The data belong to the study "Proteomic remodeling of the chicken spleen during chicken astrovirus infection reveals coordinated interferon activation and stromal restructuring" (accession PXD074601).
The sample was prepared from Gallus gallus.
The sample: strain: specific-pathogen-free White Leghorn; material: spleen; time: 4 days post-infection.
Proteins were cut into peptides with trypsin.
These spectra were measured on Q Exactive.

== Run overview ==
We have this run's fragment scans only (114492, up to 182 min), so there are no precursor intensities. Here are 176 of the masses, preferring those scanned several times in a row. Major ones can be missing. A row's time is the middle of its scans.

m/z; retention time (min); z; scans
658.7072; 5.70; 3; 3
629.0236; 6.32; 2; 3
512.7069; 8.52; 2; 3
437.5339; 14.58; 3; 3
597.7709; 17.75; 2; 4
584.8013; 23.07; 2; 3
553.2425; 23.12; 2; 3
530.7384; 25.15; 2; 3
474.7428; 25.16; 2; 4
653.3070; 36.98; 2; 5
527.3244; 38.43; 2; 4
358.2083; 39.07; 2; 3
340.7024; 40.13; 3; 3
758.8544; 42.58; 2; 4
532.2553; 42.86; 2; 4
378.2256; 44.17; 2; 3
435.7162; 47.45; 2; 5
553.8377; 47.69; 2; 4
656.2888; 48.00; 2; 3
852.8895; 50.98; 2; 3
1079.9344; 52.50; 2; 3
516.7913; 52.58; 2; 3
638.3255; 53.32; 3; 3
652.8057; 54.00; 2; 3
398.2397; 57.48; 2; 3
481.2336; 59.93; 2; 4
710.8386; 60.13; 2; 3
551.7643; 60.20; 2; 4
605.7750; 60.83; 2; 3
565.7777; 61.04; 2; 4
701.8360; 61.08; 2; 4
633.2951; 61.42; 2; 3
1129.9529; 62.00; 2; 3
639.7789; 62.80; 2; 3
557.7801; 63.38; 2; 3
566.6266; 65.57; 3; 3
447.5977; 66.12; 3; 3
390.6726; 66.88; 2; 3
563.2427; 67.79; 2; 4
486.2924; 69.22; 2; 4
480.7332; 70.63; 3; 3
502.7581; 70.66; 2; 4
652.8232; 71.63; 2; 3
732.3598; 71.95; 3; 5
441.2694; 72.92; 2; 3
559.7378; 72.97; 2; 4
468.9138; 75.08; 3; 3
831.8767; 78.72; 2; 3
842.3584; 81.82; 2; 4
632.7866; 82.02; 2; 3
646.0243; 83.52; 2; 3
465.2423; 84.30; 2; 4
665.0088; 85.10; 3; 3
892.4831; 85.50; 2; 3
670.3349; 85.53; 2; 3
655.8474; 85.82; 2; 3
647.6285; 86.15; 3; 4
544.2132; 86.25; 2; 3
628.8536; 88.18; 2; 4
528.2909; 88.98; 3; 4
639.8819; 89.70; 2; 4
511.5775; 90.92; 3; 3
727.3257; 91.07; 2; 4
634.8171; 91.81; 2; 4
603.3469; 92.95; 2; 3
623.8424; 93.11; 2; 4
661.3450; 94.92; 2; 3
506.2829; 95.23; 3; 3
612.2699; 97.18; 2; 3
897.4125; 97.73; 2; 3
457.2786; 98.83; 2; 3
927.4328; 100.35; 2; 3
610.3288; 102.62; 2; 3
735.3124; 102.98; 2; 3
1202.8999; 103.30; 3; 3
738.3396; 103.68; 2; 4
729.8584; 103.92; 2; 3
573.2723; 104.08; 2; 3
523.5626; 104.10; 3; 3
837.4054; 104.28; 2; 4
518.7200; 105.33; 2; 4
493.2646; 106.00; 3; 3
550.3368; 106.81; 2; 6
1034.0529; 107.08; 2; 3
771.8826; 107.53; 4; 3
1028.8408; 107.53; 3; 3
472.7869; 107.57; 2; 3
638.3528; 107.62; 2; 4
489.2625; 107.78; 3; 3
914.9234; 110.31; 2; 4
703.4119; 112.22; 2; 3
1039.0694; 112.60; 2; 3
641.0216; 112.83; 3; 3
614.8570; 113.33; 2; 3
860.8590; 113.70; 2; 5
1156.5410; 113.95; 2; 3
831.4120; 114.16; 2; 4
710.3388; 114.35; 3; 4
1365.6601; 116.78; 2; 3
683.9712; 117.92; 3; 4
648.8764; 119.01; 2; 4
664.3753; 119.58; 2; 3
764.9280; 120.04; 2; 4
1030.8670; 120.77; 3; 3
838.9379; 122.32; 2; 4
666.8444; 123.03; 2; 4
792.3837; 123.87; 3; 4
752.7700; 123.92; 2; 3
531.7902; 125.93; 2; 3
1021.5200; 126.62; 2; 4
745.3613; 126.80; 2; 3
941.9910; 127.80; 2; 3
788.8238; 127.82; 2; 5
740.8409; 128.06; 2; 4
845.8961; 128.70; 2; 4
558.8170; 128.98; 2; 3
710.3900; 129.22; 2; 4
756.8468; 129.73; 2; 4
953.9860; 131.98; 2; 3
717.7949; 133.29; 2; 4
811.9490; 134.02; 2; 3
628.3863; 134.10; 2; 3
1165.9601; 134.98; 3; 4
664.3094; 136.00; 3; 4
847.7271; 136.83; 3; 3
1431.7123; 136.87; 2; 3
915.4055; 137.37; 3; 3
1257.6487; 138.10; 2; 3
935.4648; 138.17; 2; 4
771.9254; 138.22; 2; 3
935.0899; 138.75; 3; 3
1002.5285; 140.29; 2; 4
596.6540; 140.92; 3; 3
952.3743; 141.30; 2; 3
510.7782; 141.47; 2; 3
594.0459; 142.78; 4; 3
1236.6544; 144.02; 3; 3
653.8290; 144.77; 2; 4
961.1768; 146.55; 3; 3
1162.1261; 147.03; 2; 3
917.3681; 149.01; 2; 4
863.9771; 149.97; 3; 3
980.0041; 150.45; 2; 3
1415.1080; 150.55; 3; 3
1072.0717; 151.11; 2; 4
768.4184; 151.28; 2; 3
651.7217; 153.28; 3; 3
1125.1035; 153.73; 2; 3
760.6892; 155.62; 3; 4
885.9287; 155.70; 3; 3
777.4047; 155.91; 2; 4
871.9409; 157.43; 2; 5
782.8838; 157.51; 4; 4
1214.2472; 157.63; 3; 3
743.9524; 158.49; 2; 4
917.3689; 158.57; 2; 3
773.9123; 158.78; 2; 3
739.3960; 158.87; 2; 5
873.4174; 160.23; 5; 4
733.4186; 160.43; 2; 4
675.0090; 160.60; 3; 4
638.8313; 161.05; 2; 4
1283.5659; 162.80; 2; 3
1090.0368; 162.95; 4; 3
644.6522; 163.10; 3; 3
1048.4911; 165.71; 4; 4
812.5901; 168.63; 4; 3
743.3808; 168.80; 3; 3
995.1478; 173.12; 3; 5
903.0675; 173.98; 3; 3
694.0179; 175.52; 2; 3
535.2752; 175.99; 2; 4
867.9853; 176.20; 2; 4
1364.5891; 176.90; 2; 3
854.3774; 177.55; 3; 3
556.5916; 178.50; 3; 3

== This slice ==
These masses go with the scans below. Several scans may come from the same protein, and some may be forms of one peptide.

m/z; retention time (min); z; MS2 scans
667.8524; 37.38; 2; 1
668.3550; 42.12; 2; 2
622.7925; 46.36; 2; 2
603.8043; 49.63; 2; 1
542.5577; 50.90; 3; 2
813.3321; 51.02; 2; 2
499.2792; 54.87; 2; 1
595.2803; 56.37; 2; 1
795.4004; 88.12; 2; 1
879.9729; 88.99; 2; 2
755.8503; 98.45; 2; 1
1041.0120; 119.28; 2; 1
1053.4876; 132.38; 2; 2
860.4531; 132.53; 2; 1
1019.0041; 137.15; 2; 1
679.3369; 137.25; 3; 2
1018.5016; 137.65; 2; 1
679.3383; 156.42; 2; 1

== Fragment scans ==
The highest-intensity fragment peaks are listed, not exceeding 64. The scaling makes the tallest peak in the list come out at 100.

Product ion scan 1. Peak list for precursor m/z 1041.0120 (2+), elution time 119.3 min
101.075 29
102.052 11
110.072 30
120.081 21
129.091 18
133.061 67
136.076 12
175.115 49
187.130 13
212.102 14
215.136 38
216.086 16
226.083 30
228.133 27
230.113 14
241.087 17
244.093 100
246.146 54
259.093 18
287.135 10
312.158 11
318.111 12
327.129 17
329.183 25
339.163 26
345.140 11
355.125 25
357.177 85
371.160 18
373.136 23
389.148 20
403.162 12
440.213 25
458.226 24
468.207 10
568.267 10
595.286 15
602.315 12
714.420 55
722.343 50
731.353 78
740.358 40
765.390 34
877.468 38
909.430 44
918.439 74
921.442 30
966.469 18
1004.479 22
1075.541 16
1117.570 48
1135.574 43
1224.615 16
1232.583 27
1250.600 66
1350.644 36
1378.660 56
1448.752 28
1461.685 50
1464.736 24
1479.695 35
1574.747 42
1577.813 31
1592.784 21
Sequence: EENLGLHQTLDQTLNELN
Estimated confidence: high, 99%
Protein: Tropomyosin 4 (TPM4, A0A8V1AIH7)
Assigned peaks:
| m/z | ion |
|---|---|
| 244.093 | internal EN |
| 357.177 | y3-H2O |
| 731.353 | b13-H2O^2 |
| 918.439 | b16^2 |
| 133.061 | y1 |
| 1250.600 | b11 |
| 1378.660 | b12 |
| 246.146 | y2 |
| 1461.685 | b13-H2O |
| 1117.570 | b10-H2O |
| 909.430 | b16-H2O^2 |
| 1135.574 | b10 |
| 740.358 | b13^2 |
| 1479.695 | b13 |
| 921.442 | b8 |
| 226.083 | internal EN-H2O |
| 110.072 | immonium H |
| 1232.583 | b11-H2O |
| 228.133 | y2-H2O |
| 355.125 | b3-H2O |
| 329.183 | internal TLN |
| 458.226 | internal QTLD |
| 373.136 | b3 |
| 1004.479 | b9-H2O |
| 1592.784 | b14 |
| 966.469 | b17-NH3^2 |
| 259.093 | b2 |
| 230.113 | internal QT |
| 212.102 | internal QT-H2O |
| 602.315 | y5 |
| 345.140 | a3 |
| 468.207 | b4-H2O |

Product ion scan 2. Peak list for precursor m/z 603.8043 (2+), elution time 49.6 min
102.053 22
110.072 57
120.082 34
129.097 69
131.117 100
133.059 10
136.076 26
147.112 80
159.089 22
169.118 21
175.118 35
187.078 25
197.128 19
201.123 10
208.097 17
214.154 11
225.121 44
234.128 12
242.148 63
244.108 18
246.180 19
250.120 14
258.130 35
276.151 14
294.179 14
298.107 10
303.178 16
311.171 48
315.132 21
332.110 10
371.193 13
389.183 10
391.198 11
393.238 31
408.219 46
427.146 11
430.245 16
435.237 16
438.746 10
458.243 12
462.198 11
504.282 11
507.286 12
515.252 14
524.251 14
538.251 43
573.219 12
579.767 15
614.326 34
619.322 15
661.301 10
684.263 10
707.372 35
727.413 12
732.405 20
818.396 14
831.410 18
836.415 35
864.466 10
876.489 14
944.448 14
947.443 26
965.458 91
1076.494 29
Sequence: LQEEGEQFVK
Estimated confidence: high, 99%
Protein: Sterol carrier protein 2 (SCP2, Q07598)
Assigned peaks:
| m/z | ion |
|---|---|
| 965.458 | y8 |
| 147.112 | y1 |
| 242.148 | b2 |
| 225.121 | b2-NH3 |
| 538.251 | y9-H2O^2 |
| 707.372 | y6 |
| 836.415 | y7 |
| 120.082 | immonium F |
| 1076.494 | y9-NH3 |
| 947.443 | y8-H2O |
| 102.053 | immonium E |
| 315.132 | internal GEQ |
| 246.180 | y2 |
| 818.396 | y7-H2O |
| 371.193 | b3 |
| 504.282 | y4-NH3 |
| 214.154 | a2 |
| 462.198 | internal GEQF |

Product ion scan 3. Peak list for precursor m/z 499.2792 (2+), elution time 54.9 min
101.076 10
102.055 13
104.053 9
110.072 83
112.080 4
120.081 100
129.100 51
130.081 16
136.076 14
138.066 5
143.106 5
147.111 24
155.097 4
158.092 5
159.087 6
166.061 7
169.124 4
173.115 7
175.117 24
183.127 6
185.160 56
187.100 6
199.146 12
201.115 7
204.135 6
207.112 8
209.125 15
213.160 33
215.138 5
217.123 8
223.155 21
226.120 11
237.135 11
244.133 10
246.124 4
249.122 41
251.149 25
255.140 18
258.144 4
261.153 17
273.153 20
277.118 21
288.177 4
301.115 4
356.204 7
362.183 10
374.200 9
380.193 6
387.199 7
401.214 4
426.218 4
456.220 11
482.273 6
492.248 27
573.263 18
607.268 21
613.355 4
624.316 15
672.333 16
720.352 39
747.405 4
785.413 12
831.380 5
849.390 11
Sequence: HLEIMINK
Estimated confidence: high, 98%
Protein: Sterol carrier protein 2 (SCP2, Q07598)
Assigned peaks:
| m/z | ion |
|---|---|
| 110.072 | immonium H |
| 129.100 | y1-H2O |
| 251.149 | b2 |
| 147.111 | y1 |
| 223.155 | a2 |
| 261.153 | y2 |
| 624.316 | b5 |
| 102.055 | immonium E |
| 362.183 | b3-H2O |
| 244.133 | y2-NH3 |
| 104.053 | immonium M |
| 374.200 | y6^2 |
| 380.193 | b3 |
| 426.218 | b7^2 |
| 747.405 | y6 |

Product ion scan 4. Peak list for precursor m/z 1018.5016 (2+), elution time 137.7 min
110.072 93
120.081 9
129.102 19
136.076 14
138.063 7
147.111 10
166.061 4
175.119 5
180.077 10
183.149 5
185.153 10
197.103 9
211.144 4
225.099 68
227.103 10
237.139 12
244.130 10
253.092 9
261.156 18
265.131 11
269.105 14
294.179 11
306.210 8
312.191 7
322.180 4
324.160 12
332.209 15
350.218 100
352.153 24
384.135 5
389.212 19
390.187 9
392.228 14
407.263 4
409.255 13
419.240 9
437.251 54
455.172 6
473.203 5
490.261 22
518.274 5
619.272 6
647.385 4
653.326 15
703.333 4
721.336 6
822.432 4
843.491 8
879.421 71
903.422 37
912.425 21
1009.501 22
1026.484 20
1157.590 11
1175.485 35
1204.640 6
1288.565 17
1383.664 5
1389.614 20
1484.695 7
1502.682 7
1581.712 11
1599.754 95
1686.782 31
Sequence: IVHSPLTIC(mmts)FPEYTGANK
Estimated confidence: high, 99%
Protein: Guanine nucleotide-binding protein G(i) subunit alpha-2 (GNAI2, P50147)
Assigned peaks:
| m/z | ion |
|---|---|
| 350.218 | b3 |
| 1599.754 | y14 |
| 110.072 | immonium H |
| 879.421 | y8 |
| 225.099 | internal HS |
| 437.251 | b4 |
| 903.422 | y16-H2O^2 |
| 1175.485 | y10 |
| 1686.782 | y15 |
| 1009.501 | precursor-H2O^2 |
| 490.261 | y5 |
| 912.425 | y16^2 |
| 1389.614 | y12 |
| 1026.484 | y9 |
| 389.212 | y4 |
| 129.102 | y1-H2O |
| 261.156 | y2 |
| 1288.565 | y11 |
| 653.326 | y6 |
| 332.209 | b3-H2O |
| 136.076 | immonium Y |
| 409.255 | a4 |
| 1157.590 | b10 |
| 294.179 | internal PLT-H2O |
| 147.111 | y1 |
| 244.130 | y2-NH3 |
| 227.103 | internal PE |
| 120.081 | immonium F |
| 197.103 | internal HS-CO |
| 419.240 | b4-H2O |
| 1502.682 | y13 |
| 312.191 | internal PLT |
| 1484.695 | y13-H2O |
| 619.272 | internal PEYTGA |
| 721.336 | internal PLTIC(mmts)F |
| 183.149 | internal PL-CO |
| 1383.664 | b12 |
| 211.144 | internal PL |
| 647.385 | b6 |

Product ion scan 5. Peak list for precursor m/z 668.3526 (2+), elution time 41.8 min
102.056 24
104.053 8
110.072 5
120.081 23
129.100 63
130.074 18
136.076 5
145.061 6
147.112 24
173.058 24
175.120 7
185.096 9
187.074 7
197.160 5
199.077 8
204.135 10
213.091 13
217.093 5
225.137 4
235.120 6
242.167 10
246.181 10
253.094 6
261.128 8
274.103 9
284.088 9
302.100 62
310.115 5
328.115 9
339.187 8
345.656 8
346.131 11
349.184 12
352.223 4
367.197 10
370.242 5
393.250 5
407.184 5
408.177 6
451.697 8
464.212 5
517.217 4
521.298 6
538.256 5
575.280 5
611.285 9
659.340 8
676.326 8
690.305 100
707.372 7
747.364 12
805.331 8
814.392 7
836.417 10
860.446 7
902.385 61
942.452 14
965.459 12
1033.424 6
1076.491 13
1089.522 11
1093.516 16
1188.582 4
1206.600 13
Sequence: KLQEEGEQFVK isolated at M+1
Estimated confidence: high, 99%
Protein: Sterol carrier protein 2 (SCP2, Q07598)
Assigned peaks:
| m/z | ion |
|---|---|
| 147.112 | y1 |
| 102.056 | immonium E |
| 120.081 | immonium F |
| 1093.516 | y9 |
| 942.452 | b8 |
| 1076.491 | y9-NH3 |
| 1206.600 | y10 |
| 965.459 | y8 |
| 1089.522 | b9 |
| 246.181 | y2 |
| 836.417 | y7 |
| 659.340 | precursor-NH3^2 |
| 707.372 | y6 |
| 814.392 | b7 |
| 393.250 | y3 |
| 538.256 | y9-H2O^2 |
| 370.242 | b3 |
| 1188.582 | b10 |

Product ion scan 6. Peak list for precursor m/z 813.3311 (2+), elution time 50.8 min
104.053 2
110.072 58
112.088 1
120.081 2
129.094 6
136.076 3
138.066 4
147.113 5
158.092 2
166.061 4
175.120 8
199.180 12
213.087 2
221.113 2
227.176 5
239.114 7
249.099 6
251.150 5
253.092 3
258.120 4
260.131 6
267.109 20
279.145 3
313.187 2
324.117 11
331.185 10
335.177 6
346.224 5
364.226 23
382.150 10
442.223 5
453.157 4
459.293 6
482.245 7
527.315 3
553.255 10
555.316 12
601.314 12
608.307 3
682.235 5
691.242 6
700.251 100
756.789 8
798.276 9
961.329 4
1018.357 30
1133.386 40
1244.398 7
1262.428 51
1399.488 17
Sequence: IIHEDGYSEEEC(mmts)R
Estimated confidence: high, 99%
Protein: Guanine nucleotide-binding protein G(i) subunit alpha-2 (GNAI2, P50147)
Assigned peaks:
| m/z | ion |
|---|---|
| 700.251 | y11^2 |
| 110.072 | immonium H |
| 1262.428 | y10 |
| 1133.386 | y9 |
| 1018.357 | y8 |
| 267.109 | internal HE |
| 1399.488 | y11 |
| 199.180 | a2 |
| 324.117 | y2 |
| 798.276 | y6 |
| 175.120 | y1 |
| 756.789 | y12^2 |
| 239.114 | internal HE-CO |
| 1244.398 | y10-H2O |
| 691.242 | y11-H2O^2 |
| 249.099 | internal HE-H2O |
| 346.224 | b3-H2O |
| 227.176 | b2 |
| 251.150 | internal IH |
| 453.157 | y3 |
| 961.329 | y7 |
| 608.307 | b5 |
| 136.076 | immonium Y |
| 158.092 | y1-NH3 |
| 112.088 | immonium R-NH3 |

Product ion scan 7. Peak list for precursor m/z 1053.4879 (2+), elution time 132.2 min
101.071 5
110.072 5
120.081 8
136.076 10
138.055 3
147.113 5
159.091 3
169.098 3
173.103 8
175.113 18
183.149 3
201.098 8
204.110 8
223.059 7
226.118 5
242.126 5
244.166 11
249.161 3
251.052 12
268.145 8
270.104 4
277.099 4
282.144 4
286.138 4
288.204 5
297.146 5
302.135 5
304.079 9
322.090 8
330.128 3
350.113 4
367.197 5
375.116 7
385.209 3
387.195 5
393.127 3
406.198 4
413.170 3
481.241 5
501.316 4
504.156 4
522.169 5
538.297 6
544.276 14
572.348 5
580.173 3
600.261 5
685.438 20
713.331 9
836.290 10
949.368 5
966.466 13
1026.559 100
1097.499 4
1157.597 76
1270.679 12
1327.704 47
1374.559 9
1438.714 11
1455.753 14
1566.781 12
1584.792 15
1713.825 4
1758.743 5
Sequence: AC(mmts)TAEEQGIMPEDLANVIR
Estimated confidence: high, 99%
Protein: Guanine nucleotide-binding protein G(i) subunit alpha-2 (GNAI2, P50147)
Assigned peaks:
| m/z | ion |
|---|---|
| 1026.559 | y9 |
| 1157.597 | y10 |
| 1327.704 | y12 |
| 685.438 | y6 |
| 1584.792 | y14 |
| 1455.753 | y13 |
| 1270.679 | y11 |
| 1566.781 | y14-H2O |
| 251.052 | internal C(mmts)T |
| 1438.714 | y13-NH3 |
| 836.290 | b8 |
| 304.079 | b3-H2O |
| 322.090 | b3 |
| 223.059 | internal C(mmts)T-CO |
| 375.116 | b4-H2O |
| 101.071 | immonium Q |
| 302.135 | internal TAE |
| 572.348 | y5 |
| 288.204 | y2 |
| 949.368 | b9 |
| 522.169 | b5 |
| 504.156 | b5-H2O |
| 1713.825 | y15 |
| 501.316 | y4 |
| 330.128 | internal AEE |
| 393.127 | b4 |

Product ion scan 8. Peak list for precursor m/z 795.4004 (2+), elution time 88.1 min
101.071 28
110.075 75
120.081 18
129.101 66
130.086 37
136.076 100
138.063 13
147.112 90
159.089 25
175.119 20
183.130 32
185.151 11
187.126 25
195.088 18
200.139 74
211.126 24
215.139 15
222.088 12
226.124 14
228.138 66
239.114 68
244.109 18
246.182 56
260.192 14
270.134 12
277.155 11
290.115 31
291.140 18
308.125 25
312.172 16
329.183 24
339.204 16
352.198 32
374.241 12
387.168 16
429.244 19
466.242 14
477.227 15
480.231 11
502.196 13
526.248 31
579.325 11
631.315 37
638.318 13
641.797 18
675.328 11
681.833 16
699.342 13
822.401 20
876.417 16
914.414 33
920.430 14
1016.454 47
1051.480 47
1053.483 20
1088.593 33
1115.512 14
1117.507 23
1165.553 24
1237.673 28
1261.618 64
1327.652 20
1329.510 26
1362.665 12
Sequence: NLTPLHFENYDVK
Estimated confidence: high, 99%
Protein: Carbonic anhydrase 4 (CA4, A0A8V1AKN8)
Assigned peaks:
| m/z | ion |
|---|---|
| 136.076 | immonium Y |
| 147.112 | y1 |
| 200.139 | a2 |
| 228.138 | b2 |
| 129.101 | y1-H2O |
| 1261.618 | y10 |
| 246.182 | y2 |
| 1051.480 | y8 |
| 130.086 | y1-NH3 |
| 631.315 | y10^2 |
| 914.414 | y7 |
| 526.248 | y8^2 |
| 329.183 | b3 |
| 120.081 | immonium F |
| 681.833 | y11^2 |
| 638.318 | y5 |
| 1362.665 | y11 |

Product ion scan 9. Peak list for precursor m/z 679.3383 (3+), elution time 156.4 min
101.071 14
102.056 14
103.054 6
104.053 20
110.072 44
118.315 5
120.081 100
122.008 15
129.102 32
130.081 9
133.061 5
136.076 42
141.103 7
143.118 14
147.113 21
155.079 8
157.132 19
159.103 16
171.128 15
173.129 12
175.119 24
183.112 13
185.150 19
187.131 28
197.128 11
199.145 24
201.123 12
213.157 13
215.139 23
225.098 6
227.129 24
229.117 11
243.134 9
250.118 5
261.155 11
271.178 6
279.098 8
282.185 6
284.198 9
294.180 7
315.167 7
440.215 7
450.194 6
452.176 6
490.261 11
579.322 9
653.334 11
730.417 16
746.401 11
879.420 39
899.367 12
The same neutral mass as scan 4, in a different charge state, but 19 min later. Shared peaks include scan 4's y1, y2, y5 and y8.
Sequence: IVHSPLTIC(mmts)FPEYTGANK
Estimated confidence: fairly high, 90%
Protein: Guanine nucleotide-binding protein G(i) subunit alpha-2 (GNAI2, P50147)
Assigned peaks:
| m/z | ion |
|---|---|
| 120.081 | immonium F |
| 110.072 | immonium H |
| 136.076 | immonium Y |
| 879.420 | y8 |
| 129.102 | y1-H2O |
| 147.113 | y1 |
| 730.417 | b7-H2O |
| 102.056 | immonium E |
| 213.157 | b2 |
| 261.155 | y2 |
| 490.261 | y5 |
| 440.215 | y8^2 |
| 315.167 | y3-NH3 |

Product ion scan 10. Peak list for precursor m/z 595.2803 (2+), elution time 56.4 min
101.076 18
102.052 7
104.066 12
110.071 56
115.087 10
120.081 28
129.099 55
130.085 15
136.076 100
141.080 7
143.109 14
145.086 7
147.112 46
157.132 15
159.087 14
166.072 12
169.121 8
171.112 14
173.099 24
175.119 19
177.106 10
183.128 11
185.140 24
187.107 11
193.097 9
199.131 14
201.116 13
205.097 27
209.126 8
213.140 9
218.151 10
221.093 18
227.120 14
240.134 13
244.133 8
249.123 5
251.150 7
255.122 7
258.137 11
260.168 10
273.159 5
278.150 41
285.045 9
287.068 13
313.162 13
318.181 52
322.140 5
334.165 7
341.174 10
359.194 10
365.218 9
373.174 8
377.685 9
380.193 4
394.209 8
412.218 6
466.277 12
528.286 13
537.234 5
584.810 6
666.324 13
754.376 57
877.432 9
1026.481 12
Sequence: YGTNPEYFAK
Estimated confidence: high, 99%
Protein: Sterol carrier protein 2 (SCP2, Q07598)
Assigned peaks:
| m/z | ion |
|---|---|
| 136.076 | immonium Y |
| 754.376 | y6 |
| 147.112 | y1 |
| 120.081 | immonium F |
| 221.093 | b2 |
| 130.085 | y1-NH3 |
| 528.286 | y4 |
| 1026.481 | y9 |
| 218.151 | y2 |
| 365.218 | y3 |
| 377.685 | y6^2 |
| 193.097 | a2 |
| 322.140 | b3 |
| 537.234 | internal PEYF |

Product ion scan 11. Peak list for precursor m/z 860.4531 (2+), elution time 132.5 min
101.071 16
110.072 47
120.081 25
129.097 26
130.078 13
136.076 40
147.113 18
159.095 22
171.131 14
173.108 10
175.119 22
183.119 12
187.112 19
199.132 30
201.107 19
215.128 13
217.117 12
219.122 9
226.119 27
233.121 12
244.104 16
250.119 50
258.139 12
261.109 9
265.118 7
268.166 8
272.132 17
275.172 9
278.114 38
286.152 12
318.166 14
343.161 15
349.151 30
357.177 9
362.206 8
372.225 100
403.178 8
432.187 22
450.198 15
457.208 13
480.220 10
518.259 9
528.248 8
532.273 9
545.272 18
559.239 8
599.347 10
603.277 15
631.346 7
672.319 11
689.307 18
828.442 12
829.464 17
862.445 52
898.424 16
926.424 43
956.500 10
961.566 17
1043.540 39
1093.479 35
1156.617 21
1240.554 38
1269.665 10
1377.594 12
Sequence: NYATLISELDNIPQK isolated at M+1
Estimated confidence: high, 99%
Protein: Carbonic anhydrase 4 (CA4, A0A8V1AKN8)
Assigned peaks:
| m/z | ion |
|---|---|
| 372.225 | y3 |
| 250.119 | a2 |
| 136.076 | immonium Y |
| 1043.540 | y9 |
| 278.114 | b2 |
| 349.151 | b3 |
| 432.187 | b4-H2O |
| 1156.617 | y10 |
| 545.272 | b5-H2O |
| 147.113 | y1 |
| 101.071 | immonium Q |
| 450.198 | b4 |
| 343.161 | internal LDN |
| 956.500 | y8 |
| 599.347 | y5 |
| 275.172 | y2 |

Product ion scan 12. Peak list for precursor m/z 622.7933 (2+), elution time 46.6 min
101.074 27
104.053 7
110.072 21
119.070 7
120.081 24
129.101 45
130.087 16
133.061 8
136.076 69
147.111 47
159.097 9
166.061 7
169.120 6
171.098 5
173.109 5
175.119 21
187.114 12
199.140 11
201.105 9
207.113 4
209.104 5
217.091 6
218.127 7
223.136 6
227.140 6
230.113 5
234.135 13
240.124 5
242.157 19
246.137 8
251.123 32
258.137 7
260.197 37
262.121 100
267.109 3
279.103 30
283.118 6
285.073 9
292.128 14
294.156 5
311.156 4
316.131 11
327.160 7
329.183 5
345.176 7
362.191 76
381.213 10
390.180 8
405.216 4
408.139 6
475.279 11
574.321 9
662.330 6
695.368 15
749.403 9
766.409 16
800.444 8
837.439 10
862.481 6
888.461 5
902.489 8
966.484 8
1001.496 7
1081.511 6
Sequence: YDEAAGYIQSK
Estimated confidence: high, 99%
Protein: Guanine nucleotide-binding protein G(i) subunit alpha-2 (GNAI2, P50147)
Assigned peaks:
| m/z | ion |
|---|---|
| 136.076 | immonium Y |
| 147.111 | y1 |
| 129.101 | y1-H2O |
| 279.103 | b2 |
| 766.409 | y7 |
| 130.087 | y1-NH3 |
| 695.368 | y6 |
| 292.128 | internal AGY |
| 475.279 | y4 |
| 837.439 | y8 |
| 966.484 | y9 |
| 345.176 | y3-NH3 |
| 1081.511 | y10 |
| 408.139 | b3 |
| 329.183 | internal IQS |

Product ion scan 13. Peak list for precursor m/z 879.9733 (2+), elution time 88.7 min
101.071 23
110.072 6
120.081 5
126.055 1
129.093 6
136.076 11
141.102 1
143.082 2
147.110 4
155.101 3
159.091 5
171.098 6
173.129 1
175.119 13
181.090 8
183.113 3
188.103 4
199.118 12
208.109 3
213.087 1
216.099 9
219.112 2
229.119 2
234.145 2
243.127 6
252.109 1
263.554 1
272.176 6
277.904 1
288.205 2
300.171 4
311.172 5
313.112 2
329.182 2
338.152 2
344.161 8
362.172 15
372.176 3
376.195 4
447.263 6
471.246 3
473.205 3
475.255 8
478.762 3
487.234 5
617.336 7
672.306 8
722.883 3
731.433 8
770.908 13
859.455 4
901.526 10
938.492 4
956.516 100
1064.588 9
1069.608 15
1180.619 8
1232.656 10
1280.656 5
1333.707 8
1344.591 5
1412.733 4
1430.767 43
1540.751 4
Sequence: ISQPTYIPTQQDVLR
Estimated confidence: high, 99%
Protein: a variant or close relative of Guanine nucleotide-binding protein G(i) subunit alpha-2 (GNAI2, P50147)
Assigned peaks:
| m/z | ion |
|---|---|
| 956.516 | y8 |
| 1430.767 | y12 |
| 101.071 | immonium Q |
| 362.172 | internal PTY |
| 1069.608 | y9 |
| 175.119 | y1 |
| 770.908 | y13-H2O^2 |
| 136.076 | immonium Y |
| 1232.656 | y10 |
| 216.099 | internal SQ |
| 344.161 | internal PTY-H2O |
| 475.255 | internal PTYI |
| 1333.707 | y11 |
| 311.172 | b3-H2O |
| 188.103 | internal SQ-CO |
| 938.492 | y8-H2O |
| 1412.733 | y12-H2O |
| 859.455 | y7 |
| 478.762 | y8^2 |
| 183.113 | b2-H2O |
| 329.182 | b3 |
| 288.205 | y2 |
| 173.129 | a2 |

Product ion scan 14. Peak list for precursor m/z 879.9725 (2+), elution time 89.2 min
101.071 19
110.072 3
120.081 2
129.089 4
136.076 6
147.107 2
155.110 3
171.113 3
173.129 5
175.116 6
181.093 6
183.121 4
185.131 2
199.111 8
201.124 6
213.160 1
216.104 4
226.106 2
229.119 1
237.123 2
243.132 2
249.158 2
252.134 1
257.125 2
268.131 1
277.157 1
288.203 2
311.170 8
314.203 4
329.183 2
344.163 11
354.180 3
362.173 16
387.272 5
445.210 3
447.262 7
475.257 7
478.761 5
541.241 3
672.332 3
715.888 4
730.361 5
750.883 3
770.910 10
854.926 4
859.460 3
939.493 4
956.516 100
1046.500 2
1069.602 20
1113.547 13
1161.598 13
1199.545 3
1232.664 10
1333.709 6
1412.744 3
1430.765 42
Same precursor as scan 13. Recurring here: that scan's y2, y7, y8, y8^2, y9, y10, y11 and y12.
Sequence: ISQPTYIPTQQDVLR
Estimated confidence: high, 99%
Protein: a variant or close relative of Guanine nucleotide-binding protein G(i) subunit alpha-2 (GNAI2, P50147)
Assigned peaks:
| m/z | ion |
|---|---|
| 956.516 | y8 |
| 1430.765 | y12 |
| 1069.602 | y9 |
| 101.071 | immonium Q |
| 362.173 | internal PTY |
| 344.163 | internal PTY-H2O |
| 770.910 | y13-H2O^2 |
| 1232.664 | y10 |
| 311.170 | b3-H2O |
| 475.257 | internal PTYI |
| 201.124 | b2 |
| 136.076 | immonium Y |
| 175.116 | y1 |
| 1333.709 | y11 |
| 387.272 | y3 |
| 173.129 | a2 |
| 478.761 | y8^2 |
| 939.493 | y8-NH3 |
| 715.888 | y12^2 |
| 672.332 | b6-H2O |
| 1412.744 | y12-H2O |
| 859.460 | y7 |
| 249.158 | internal YI-CO |
| 288.203 | y2 |
| 257.125 | internal QQ |
| 329.183 | b3 |
| 213.160 | internal VL |
| 277.157 | internal YI |

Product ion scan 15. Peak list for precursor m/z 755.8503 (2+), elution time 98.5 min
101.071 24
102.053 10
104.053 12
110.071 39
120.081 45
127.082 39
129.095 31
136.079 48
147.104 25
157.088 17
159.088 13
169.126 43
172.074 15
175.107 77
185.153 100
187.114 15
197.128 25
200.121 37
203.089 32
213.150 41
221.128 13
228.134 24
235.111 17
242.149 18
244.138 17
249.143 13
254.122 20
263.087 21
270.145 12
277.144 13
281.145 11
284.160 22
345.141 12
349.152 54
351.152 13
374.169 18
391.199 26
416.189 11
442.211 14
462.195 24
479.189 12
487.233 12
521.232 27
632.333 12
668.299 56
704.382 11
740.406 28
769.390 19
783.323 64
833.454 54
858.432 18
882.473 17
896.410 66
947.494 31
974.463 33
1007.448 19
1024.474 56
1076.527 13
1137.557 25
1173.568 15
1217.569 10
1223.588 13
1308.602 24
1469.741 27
Sequence: AMGNLQIDFGDSSR
Estimated confidence: high, 99%
Protein: Guanine nucleotide-binding protein G(i) subunit alpha-2 (GNAI2, P50147)
Assigned peaks:
| m/z | ion |
|---|---|
| 896.410 | y8 |
| 783.323 | y7 |
| 1024.474 | y9 |
| 668.299 | y6 |
| 120.081 | immonium F |
| 521.232 | y5 |
| 1137.557 | y10 |
| 1308.602 | y12 |
| 101.071 | immonium Q |
| 1007.448 | y9-NH3 |
| 244.138 | y2-H2O |
| 104.053 | immonium M |
| 487.233 | b5 |

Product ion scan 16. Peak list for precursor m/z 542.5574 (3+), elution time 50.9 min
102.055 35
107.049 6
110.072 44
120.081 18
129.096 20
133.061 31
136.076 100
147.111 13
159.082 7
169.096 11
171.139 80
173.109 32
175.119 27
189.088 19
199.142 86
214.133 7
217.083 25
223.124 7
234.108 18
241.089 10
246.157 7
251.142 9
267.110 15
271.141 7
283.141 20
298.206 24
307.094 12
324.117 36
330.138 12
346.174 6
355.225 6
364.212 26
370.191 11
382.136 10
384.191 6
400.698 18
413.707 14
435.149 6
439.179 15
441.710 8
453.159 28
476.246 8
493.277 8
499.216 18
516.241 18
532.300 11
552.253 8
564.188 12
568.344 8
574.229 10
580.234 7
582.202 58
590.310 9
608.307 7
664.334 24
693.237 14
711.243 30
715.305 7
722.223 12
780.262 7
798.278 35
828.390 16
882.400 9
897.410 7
The same neutral mass as scan 6, in a different charge state and at about the same time. Shared peaks include scan 6's b5, y1, y2, y3 and y6.
Sequence: IIHEDGYSEEEC(mmts)R
Estimated confidence: high, 99%
Protein: Guanine nucleotide-binding protein G(i) subunit alpha-2 (GNAI2, P50147)
Assigned peaks:
| m/z | ion |
|---|---|
| 136.076 | immonium Y |
| 582.202 | y4 |
| 110.072 | immonium H |
| 324.117 | y2 |
| 102.055 | immonium E |
| 798.278 | y6 |
| 711.243 | y5 |
| 453.159 | y3 |
| 175.119 | y1 |
| 828.390 | b7 |
| 693.237 | y5-H2O |
| 564.188 | y4-H2O |
| 382.136 | internal HED |
| 493.277 | b4 |
| 608.307 | b5 |
| 897.410 | b8-H2O |
| 780.262 | y6-H2O |
| 435.149 | y3-H2O |

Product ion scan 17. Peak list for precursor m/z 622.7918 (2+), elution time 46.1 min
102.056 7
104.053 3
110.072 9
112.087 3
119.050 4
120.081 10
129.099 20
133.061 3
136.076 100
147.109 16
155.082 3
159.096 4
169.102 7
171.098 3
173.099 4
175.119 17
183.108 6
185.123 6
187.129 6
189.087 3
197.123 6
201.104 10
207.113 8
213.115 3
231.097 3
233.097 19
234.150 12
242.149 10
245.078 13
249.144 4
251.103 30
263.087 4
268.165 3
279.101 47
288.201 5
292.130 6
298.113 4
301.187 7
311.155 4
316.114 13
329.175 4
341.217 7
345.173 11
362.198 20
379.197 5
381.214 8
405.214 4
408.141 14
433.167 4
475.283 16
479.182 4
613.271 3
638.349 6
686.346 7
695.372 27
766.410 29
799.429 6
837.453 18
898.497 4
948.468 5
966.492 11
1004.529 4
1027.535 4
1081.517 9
The same precursor as scan 12. The peaks in common include that scan's b2, b3, y4, y6, y7, y8, y9 and y10.
Sequence: YDEAAGYIQSK
Estimated confidence: high, 99%
Protein: Guanine nucleotide-binding protein G(i) subunit alpha-2 (GNAI2, P50147)
Assigned peaks:
| m/z | ion |
|---|---|
| 136.076 | immonium Y |
| 279.101 | b2 |
| 251.103 | a2 |
| 766.410 | y7 |
| 695.372 | y6 |
| 362.198 | y3 |
| 837.453 | y8 |
| 475.283 | y4 |
| 408.141 | b3 |
| 245.078 | internal DE |
| 316.114 | internal DEA |
| 966.492 | y9 |
| 345.173 | y3-NH3 |
| 242.149 | internal IQ |
| 1081.517 | y10 |
| 102.056 | immonium E |
| 292.130 | internal AGY |
| 638.349 | y5 |
| 948.468 | y9-H2O |
| 405.214 | internal YIQ |
| 479.182 | b4 |

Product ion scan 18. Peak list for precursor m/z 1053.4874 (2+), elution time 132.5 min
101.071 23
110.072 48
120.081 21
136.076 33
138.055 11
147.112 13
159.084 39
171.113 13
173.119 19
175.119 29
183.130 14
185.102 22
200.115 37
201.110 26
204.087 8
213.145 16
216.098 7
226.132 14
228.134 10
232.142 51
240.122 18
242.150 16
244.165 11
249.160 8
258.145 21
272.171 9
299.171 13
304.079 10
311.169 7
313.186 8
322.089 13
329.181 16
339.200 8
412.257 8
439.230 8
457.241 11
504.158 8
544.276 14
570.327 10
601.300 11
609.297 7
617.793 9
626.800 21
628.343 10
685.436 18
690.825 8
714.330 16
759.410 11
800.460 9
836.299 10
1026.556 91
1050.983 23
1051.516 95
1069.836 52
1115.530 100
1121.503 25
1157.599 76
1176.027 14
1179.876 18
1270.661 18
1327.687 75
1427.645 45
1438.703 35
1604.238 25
Same precursor as scan 7 and at about the same time. Shared peaks include scan 7's b3, b8, y6, y9, y10 and y12.
Sequence: AC(mmts)TAEEQGIMPEDLANVIR
Estimated confidence: fairly high, 90%
Protein: Guanine nucleotide-binding protein G(i) subunit alpha-2 (GNAI2, P50147)
Assigned peaks:
| m/z | ion |
|---|---|
| 1026.556 | y9 |
| 1157.599 | y10 |
| 1327.687 | y12 |
| 175.119 | y1 |
| 101.071 | immonium Q |
| 685.436 | y6 |
| 322.089 | b3 |
| 299.171 | internal QGI |
| 836.299 | b8 |
| 304.079 | b3-H2O |
| 800.460 | y7 |
| 504.158 | b5-H2O |

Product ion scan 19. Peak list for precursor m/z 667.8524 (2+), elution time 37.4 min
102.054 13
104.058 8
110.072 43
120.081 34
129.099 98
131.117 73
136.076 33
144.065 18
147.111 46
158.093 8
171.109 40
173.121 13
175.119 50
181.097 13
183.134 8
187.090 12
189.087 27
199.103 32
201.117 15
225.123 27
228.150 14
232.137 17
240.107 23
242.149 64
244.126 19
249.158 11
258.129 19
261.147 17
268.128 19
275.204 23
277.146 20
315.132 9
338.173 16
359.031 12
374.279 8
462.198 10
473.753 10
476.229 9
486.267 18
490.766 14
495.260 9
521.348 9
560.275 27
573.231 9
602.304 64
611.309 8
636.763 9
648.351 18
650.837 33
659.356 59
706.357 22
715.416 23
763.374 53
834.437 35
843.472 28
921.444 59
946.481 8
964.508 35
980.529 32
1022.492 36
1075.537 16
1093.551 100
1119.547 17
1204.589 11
Against scan 2, this peptide measures about 128.10 Da heavier. The peaks in common include scan 2's b2 and y1. Shifted by that mass: scan 2's y2 to 374.279 (y3 here), y7 to 964.508 (y8 here), y8 to 1093.551 (y9 here).
Sequence: LQEEGEQFVKK
Estimated confidence: high, 99%
Protein: Sterol carrier protein 2 (SCP2, Q07598)
Assigned peaks:
| m/z | ion |
|---|---|
| 1093.551 | y9 |
| 242.149 | b2 |
| 602.304 | y10-H2O^2 |
| 147.111 | y1 |
| 964.508 | y8 |
| 120.081 | immonium F |
| 225.123 | b2-NH3 |
| 275.204 | y2 |
| 1075.537 | y9-H2O |
| 102.054 | immonium E |
| 1204.589 | y10-NH3 |
| 462.198 | internal GEQF |
| 473.753 | y8-H2O^2 |
| 315.132 | internal GEQ |
| 521.348 | y4 |
| 374.279 | y3 |
| 946.481 | y8-H2O |
| 611.309 | y10^2 |
Another precursor seems to contribute: DTPTSAGPNSFNK [z=2] - y7 763.374, y9 921.444, y10 1022.492, y11 1119.547

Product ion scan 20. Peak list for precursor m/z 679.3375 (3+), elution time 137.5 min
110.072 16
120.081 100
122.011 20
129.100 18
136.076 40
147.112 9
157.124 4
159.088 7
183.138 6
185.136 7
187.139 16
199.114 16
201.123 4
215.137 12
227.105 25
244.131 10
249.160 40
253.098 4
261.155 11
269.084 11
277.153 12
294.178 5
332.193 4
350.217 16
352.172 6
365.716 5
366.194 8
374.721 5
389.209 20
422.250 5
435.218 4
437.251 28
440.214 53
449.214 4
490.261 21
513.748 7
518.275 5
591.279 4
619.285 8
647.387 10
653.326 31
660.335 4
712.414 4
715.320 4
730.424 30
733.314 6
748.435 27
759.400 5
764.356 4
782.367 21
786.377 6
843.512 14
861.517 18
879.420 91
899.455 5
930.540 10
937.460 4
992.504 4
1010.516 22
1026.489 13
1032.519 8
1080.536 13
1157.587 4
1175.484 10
The same neutral mass as scan 4, in a different charge state and at about the same time. The peaks in common include scan 4's b10, y1, y2, y5, y6, y8, y9 and y10.
Sequence: IVHSPLTIC(mmts)FPEYTGANK
Estimated confidence: high, 99%
Protein: Guanine nucleotide-binding protein G(i) subunit alpha-2 (GNAI2, P50147)
Assigned peaks:
| m/z | ion |
|---|---|
| 120.081 | immonium F |
| 879.420 | y8 |
| 440.214 | y8^2 |
| 136.076 | immonium Y |
| 653.326 | y6 |
| 730.424 | b7-H2O |
| 437.251 | b4 |
| 748.435 | b7 |
| 1010.516 | b9 |
| 490.261 | y5 |
| 782.367 | y7 |
| 129.100 | y1-H2O |
| 861.517 | b8 |
| 110.072 | immonium H |
| 350.217 | b3 |
| 843.512 | b8-H2O |
| 1026.489 | y9 |
| 215.137 | internal LT |
| 261.155 | y2 |
| 244.131 | y2-NH3 |
| 1175.484 | y10 |
| 647.387 | b6 |
| 147.112 | y1 |
| 513.748 | y9^2 |
| 365.716 | b7-H2O^2 |
| 374.721 | b7^2 |
| 332.193 | y3 |
| 764.356 | y7-H2O |
| 992.504 | b9-H2O |
| 1157.587 | b10 |

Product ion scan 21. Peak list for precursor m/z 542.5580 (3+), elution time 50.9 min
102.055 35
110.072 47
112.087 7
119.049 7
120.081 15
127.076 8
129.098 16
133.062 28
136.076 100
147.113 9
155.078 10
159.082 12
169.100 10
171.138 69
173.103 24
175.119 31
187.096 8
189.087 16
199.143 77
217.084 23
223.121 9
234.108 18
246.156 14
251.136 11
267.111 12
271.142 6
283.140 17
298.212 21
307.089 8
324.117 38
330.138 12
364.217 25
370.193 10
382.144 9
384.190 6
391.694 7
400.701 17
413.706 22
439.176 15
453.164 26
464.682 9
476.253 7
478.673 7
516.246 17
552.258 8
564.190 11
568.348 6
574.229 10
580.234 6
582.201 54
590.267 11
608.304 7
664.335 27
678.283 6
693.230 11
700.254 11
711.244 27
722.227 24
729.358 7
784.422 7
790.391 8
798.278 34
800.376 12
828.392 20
Same precursor as scan 16 and at about the same time. Shared peaks include scan 16's b5, b7, y1, y2, y3, y4, y5 and y6.
Sequence: IIHEDGYSEEEC(mmts)R
Estimated confidence: high, 99%
Protein: Guanine nucleotide-binding protein G(i) subunit alpha-2 (GNAI2, P50147)
Assigned peaks:
| m/z | ion |
|---|---|
| 136.076 | immonium Y |
| 582.201 | y4 |
| 110.072 | immonium H |
| 324.117 | y2 |
| 102.055 | immonium E |
| 798.278 | y6 |
| 175.119 | y1 |
| 711.244 | y5 |
| 453.164 | y3 |
| 828.392 | b7 |
| 564.190 | y4-H2O |
| 700.254 | y11^2 |
| 693.230 | y5-H2O |
| 307.089 | y2-NH3 |
| 608.304 | b5 |
| 112.087 | immonium R-NH3 |

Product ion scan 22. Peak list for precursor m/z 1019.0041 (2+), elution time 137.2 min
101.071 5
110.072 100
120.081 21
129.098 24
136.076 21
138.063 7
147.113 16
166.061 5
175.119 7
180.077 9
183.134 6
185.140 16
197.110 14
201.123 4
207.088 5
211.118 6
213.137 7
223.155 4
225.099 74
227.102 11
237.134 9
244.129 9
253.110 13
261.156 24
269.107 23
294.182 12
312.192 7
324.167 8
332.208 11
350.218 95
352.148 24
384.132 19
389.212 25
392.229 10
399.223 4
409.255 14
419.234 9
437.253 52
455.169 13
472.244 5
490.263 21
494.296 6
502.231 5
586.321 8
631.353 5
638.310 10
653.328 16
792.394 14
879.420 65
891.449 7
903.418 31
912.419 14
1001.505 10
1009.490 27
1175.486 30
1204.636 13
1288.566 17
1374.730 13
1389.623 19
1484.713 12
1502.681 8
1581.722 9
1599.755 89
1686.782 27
Sequence: IVHSPLTIC(mmts)FPEYTGANK isolated at M+1
Estimated confidence: high, 99%
Protein: Guanine nucleotide-binding protein G(i) subunit alpha-2 (GNAI2, P50147)
Assigned peaks:
| m/z | ion |
|---|---|
| 110.072 | immonium H |
| 350.218 | b3 |
| 1599.755 | y14 |
| 225.099 | internal HS |
| 879.420 | y8 |
| 437.253 | b4 |
| 903.418 | y16-H2O^2 |
| 1175.486 | y10 |
| 1686.782 | y15 |
| 1009.490 | precursor-H2O^2 |
| 389.212 | y4 |
| 261.156 | y2 |
| 490.263 | y5 |
| 120.081 | immonium F |
| 136.076 | immonium Y |
| 1389.623 | y12 |
| 1288.566 | y11 |
| 653.328 | y6 |
| 147.113 | y1 |
| 912.419 | y16^2 |
| 409.255 | a4 |
| 294.182 | internal PLT-H2O |
| 1484.713 | y13-H2O |
| 227.102 | internal PE |
| 332.208 | b3-H2O |
| 244.129 | y2-NH3 |
| 237.134 | internal VH |
| 1581.722 | y14-H2O |
| 419.234 | b4-H2O |
| 324.167 | internal VHS |
| 1502.681 | y13 |
| 312.192 | internal PLT |
| 207.088 | internal HS-H2O |
| 472.244 | y5-H2O |
| 399.223 | internal SPLT |

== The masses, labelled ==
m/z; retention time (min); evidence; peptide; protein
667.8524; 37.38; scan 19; LQEEGEQFVKK; SCP2
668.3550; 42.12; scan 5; KLQEEGEQFVK isolated at M+1; SCP2
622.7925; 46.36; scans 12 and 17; YDEAAGYIQSK; GNAI2
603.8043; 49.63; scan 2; LQEEGEQFVK; SCP2
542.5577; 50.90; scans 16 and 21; IIHEDGYSEEEC(mmts)R; GNAI2
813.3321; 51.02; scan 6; IIHEDGYSEEEC(mmts)R; GNAI2
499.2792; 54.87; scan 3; HLEIMINK; SCP2
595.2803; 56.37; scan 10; YGTNPEYFAK; SCP2
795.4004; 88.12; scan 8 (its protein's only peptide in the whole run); NLTPLHFENYDVK; CA4 (rests on one peptide)
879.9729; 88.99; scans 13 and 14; ISQPTYIPTQQDVLR; a variant or close relative of GNAI2
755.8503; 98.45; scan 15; AMGNLQIDFGDSSR; GNAI2
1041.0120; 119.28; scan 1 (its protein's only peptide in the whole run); EENLGLHQTLDQTLNELN; TPM4 (rests on one peptide)
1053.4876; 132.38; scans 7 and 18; AC(mmts)TAEEQGIMPEDLANVIR; GNAI2
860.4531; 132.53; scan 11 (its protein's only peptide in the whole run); NYATLISELDNIPQK isolated at M+1; CA4 (rests on one peptide)
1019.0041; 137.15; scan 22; IVHSPLTIC(mmts)FPEYTGANK isolated at M+1; GNAI2
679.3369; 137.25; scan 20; IVHSPLTIC(mmts)FPEYTGANK; GNAI2
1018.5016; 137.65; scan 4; IVHSPLTIC(mmts)FPEYTGANK; GNAI2
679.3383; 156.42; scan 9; IVHSPLTIC(mmts)FPEYTGANK; GNAI2

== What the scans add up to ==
- Scans 2, 3, 5, 10 and 19: 5 peptides of Sterol carrier protein 2 (SCP2, Q07598). These scans cover residues 146-153, 177-186 and 443-454 of its 547 residues.
- Scans 4, 6, 7, 9, 12, 13, 14, 15, 16, 17, 18, 20, 21 and 22: 6 peptides of Guanine nucleotide-binding protein G(i) subunit alpha-2 (GNAI2, P50147) or of its close relatives.
- Scans 8 and 11: 2 peptides of Carbonic anhydrase 4 (CA4, A0A8V1AKN8). These scans cover residues 79-91 and 195-209 of its 326 residues.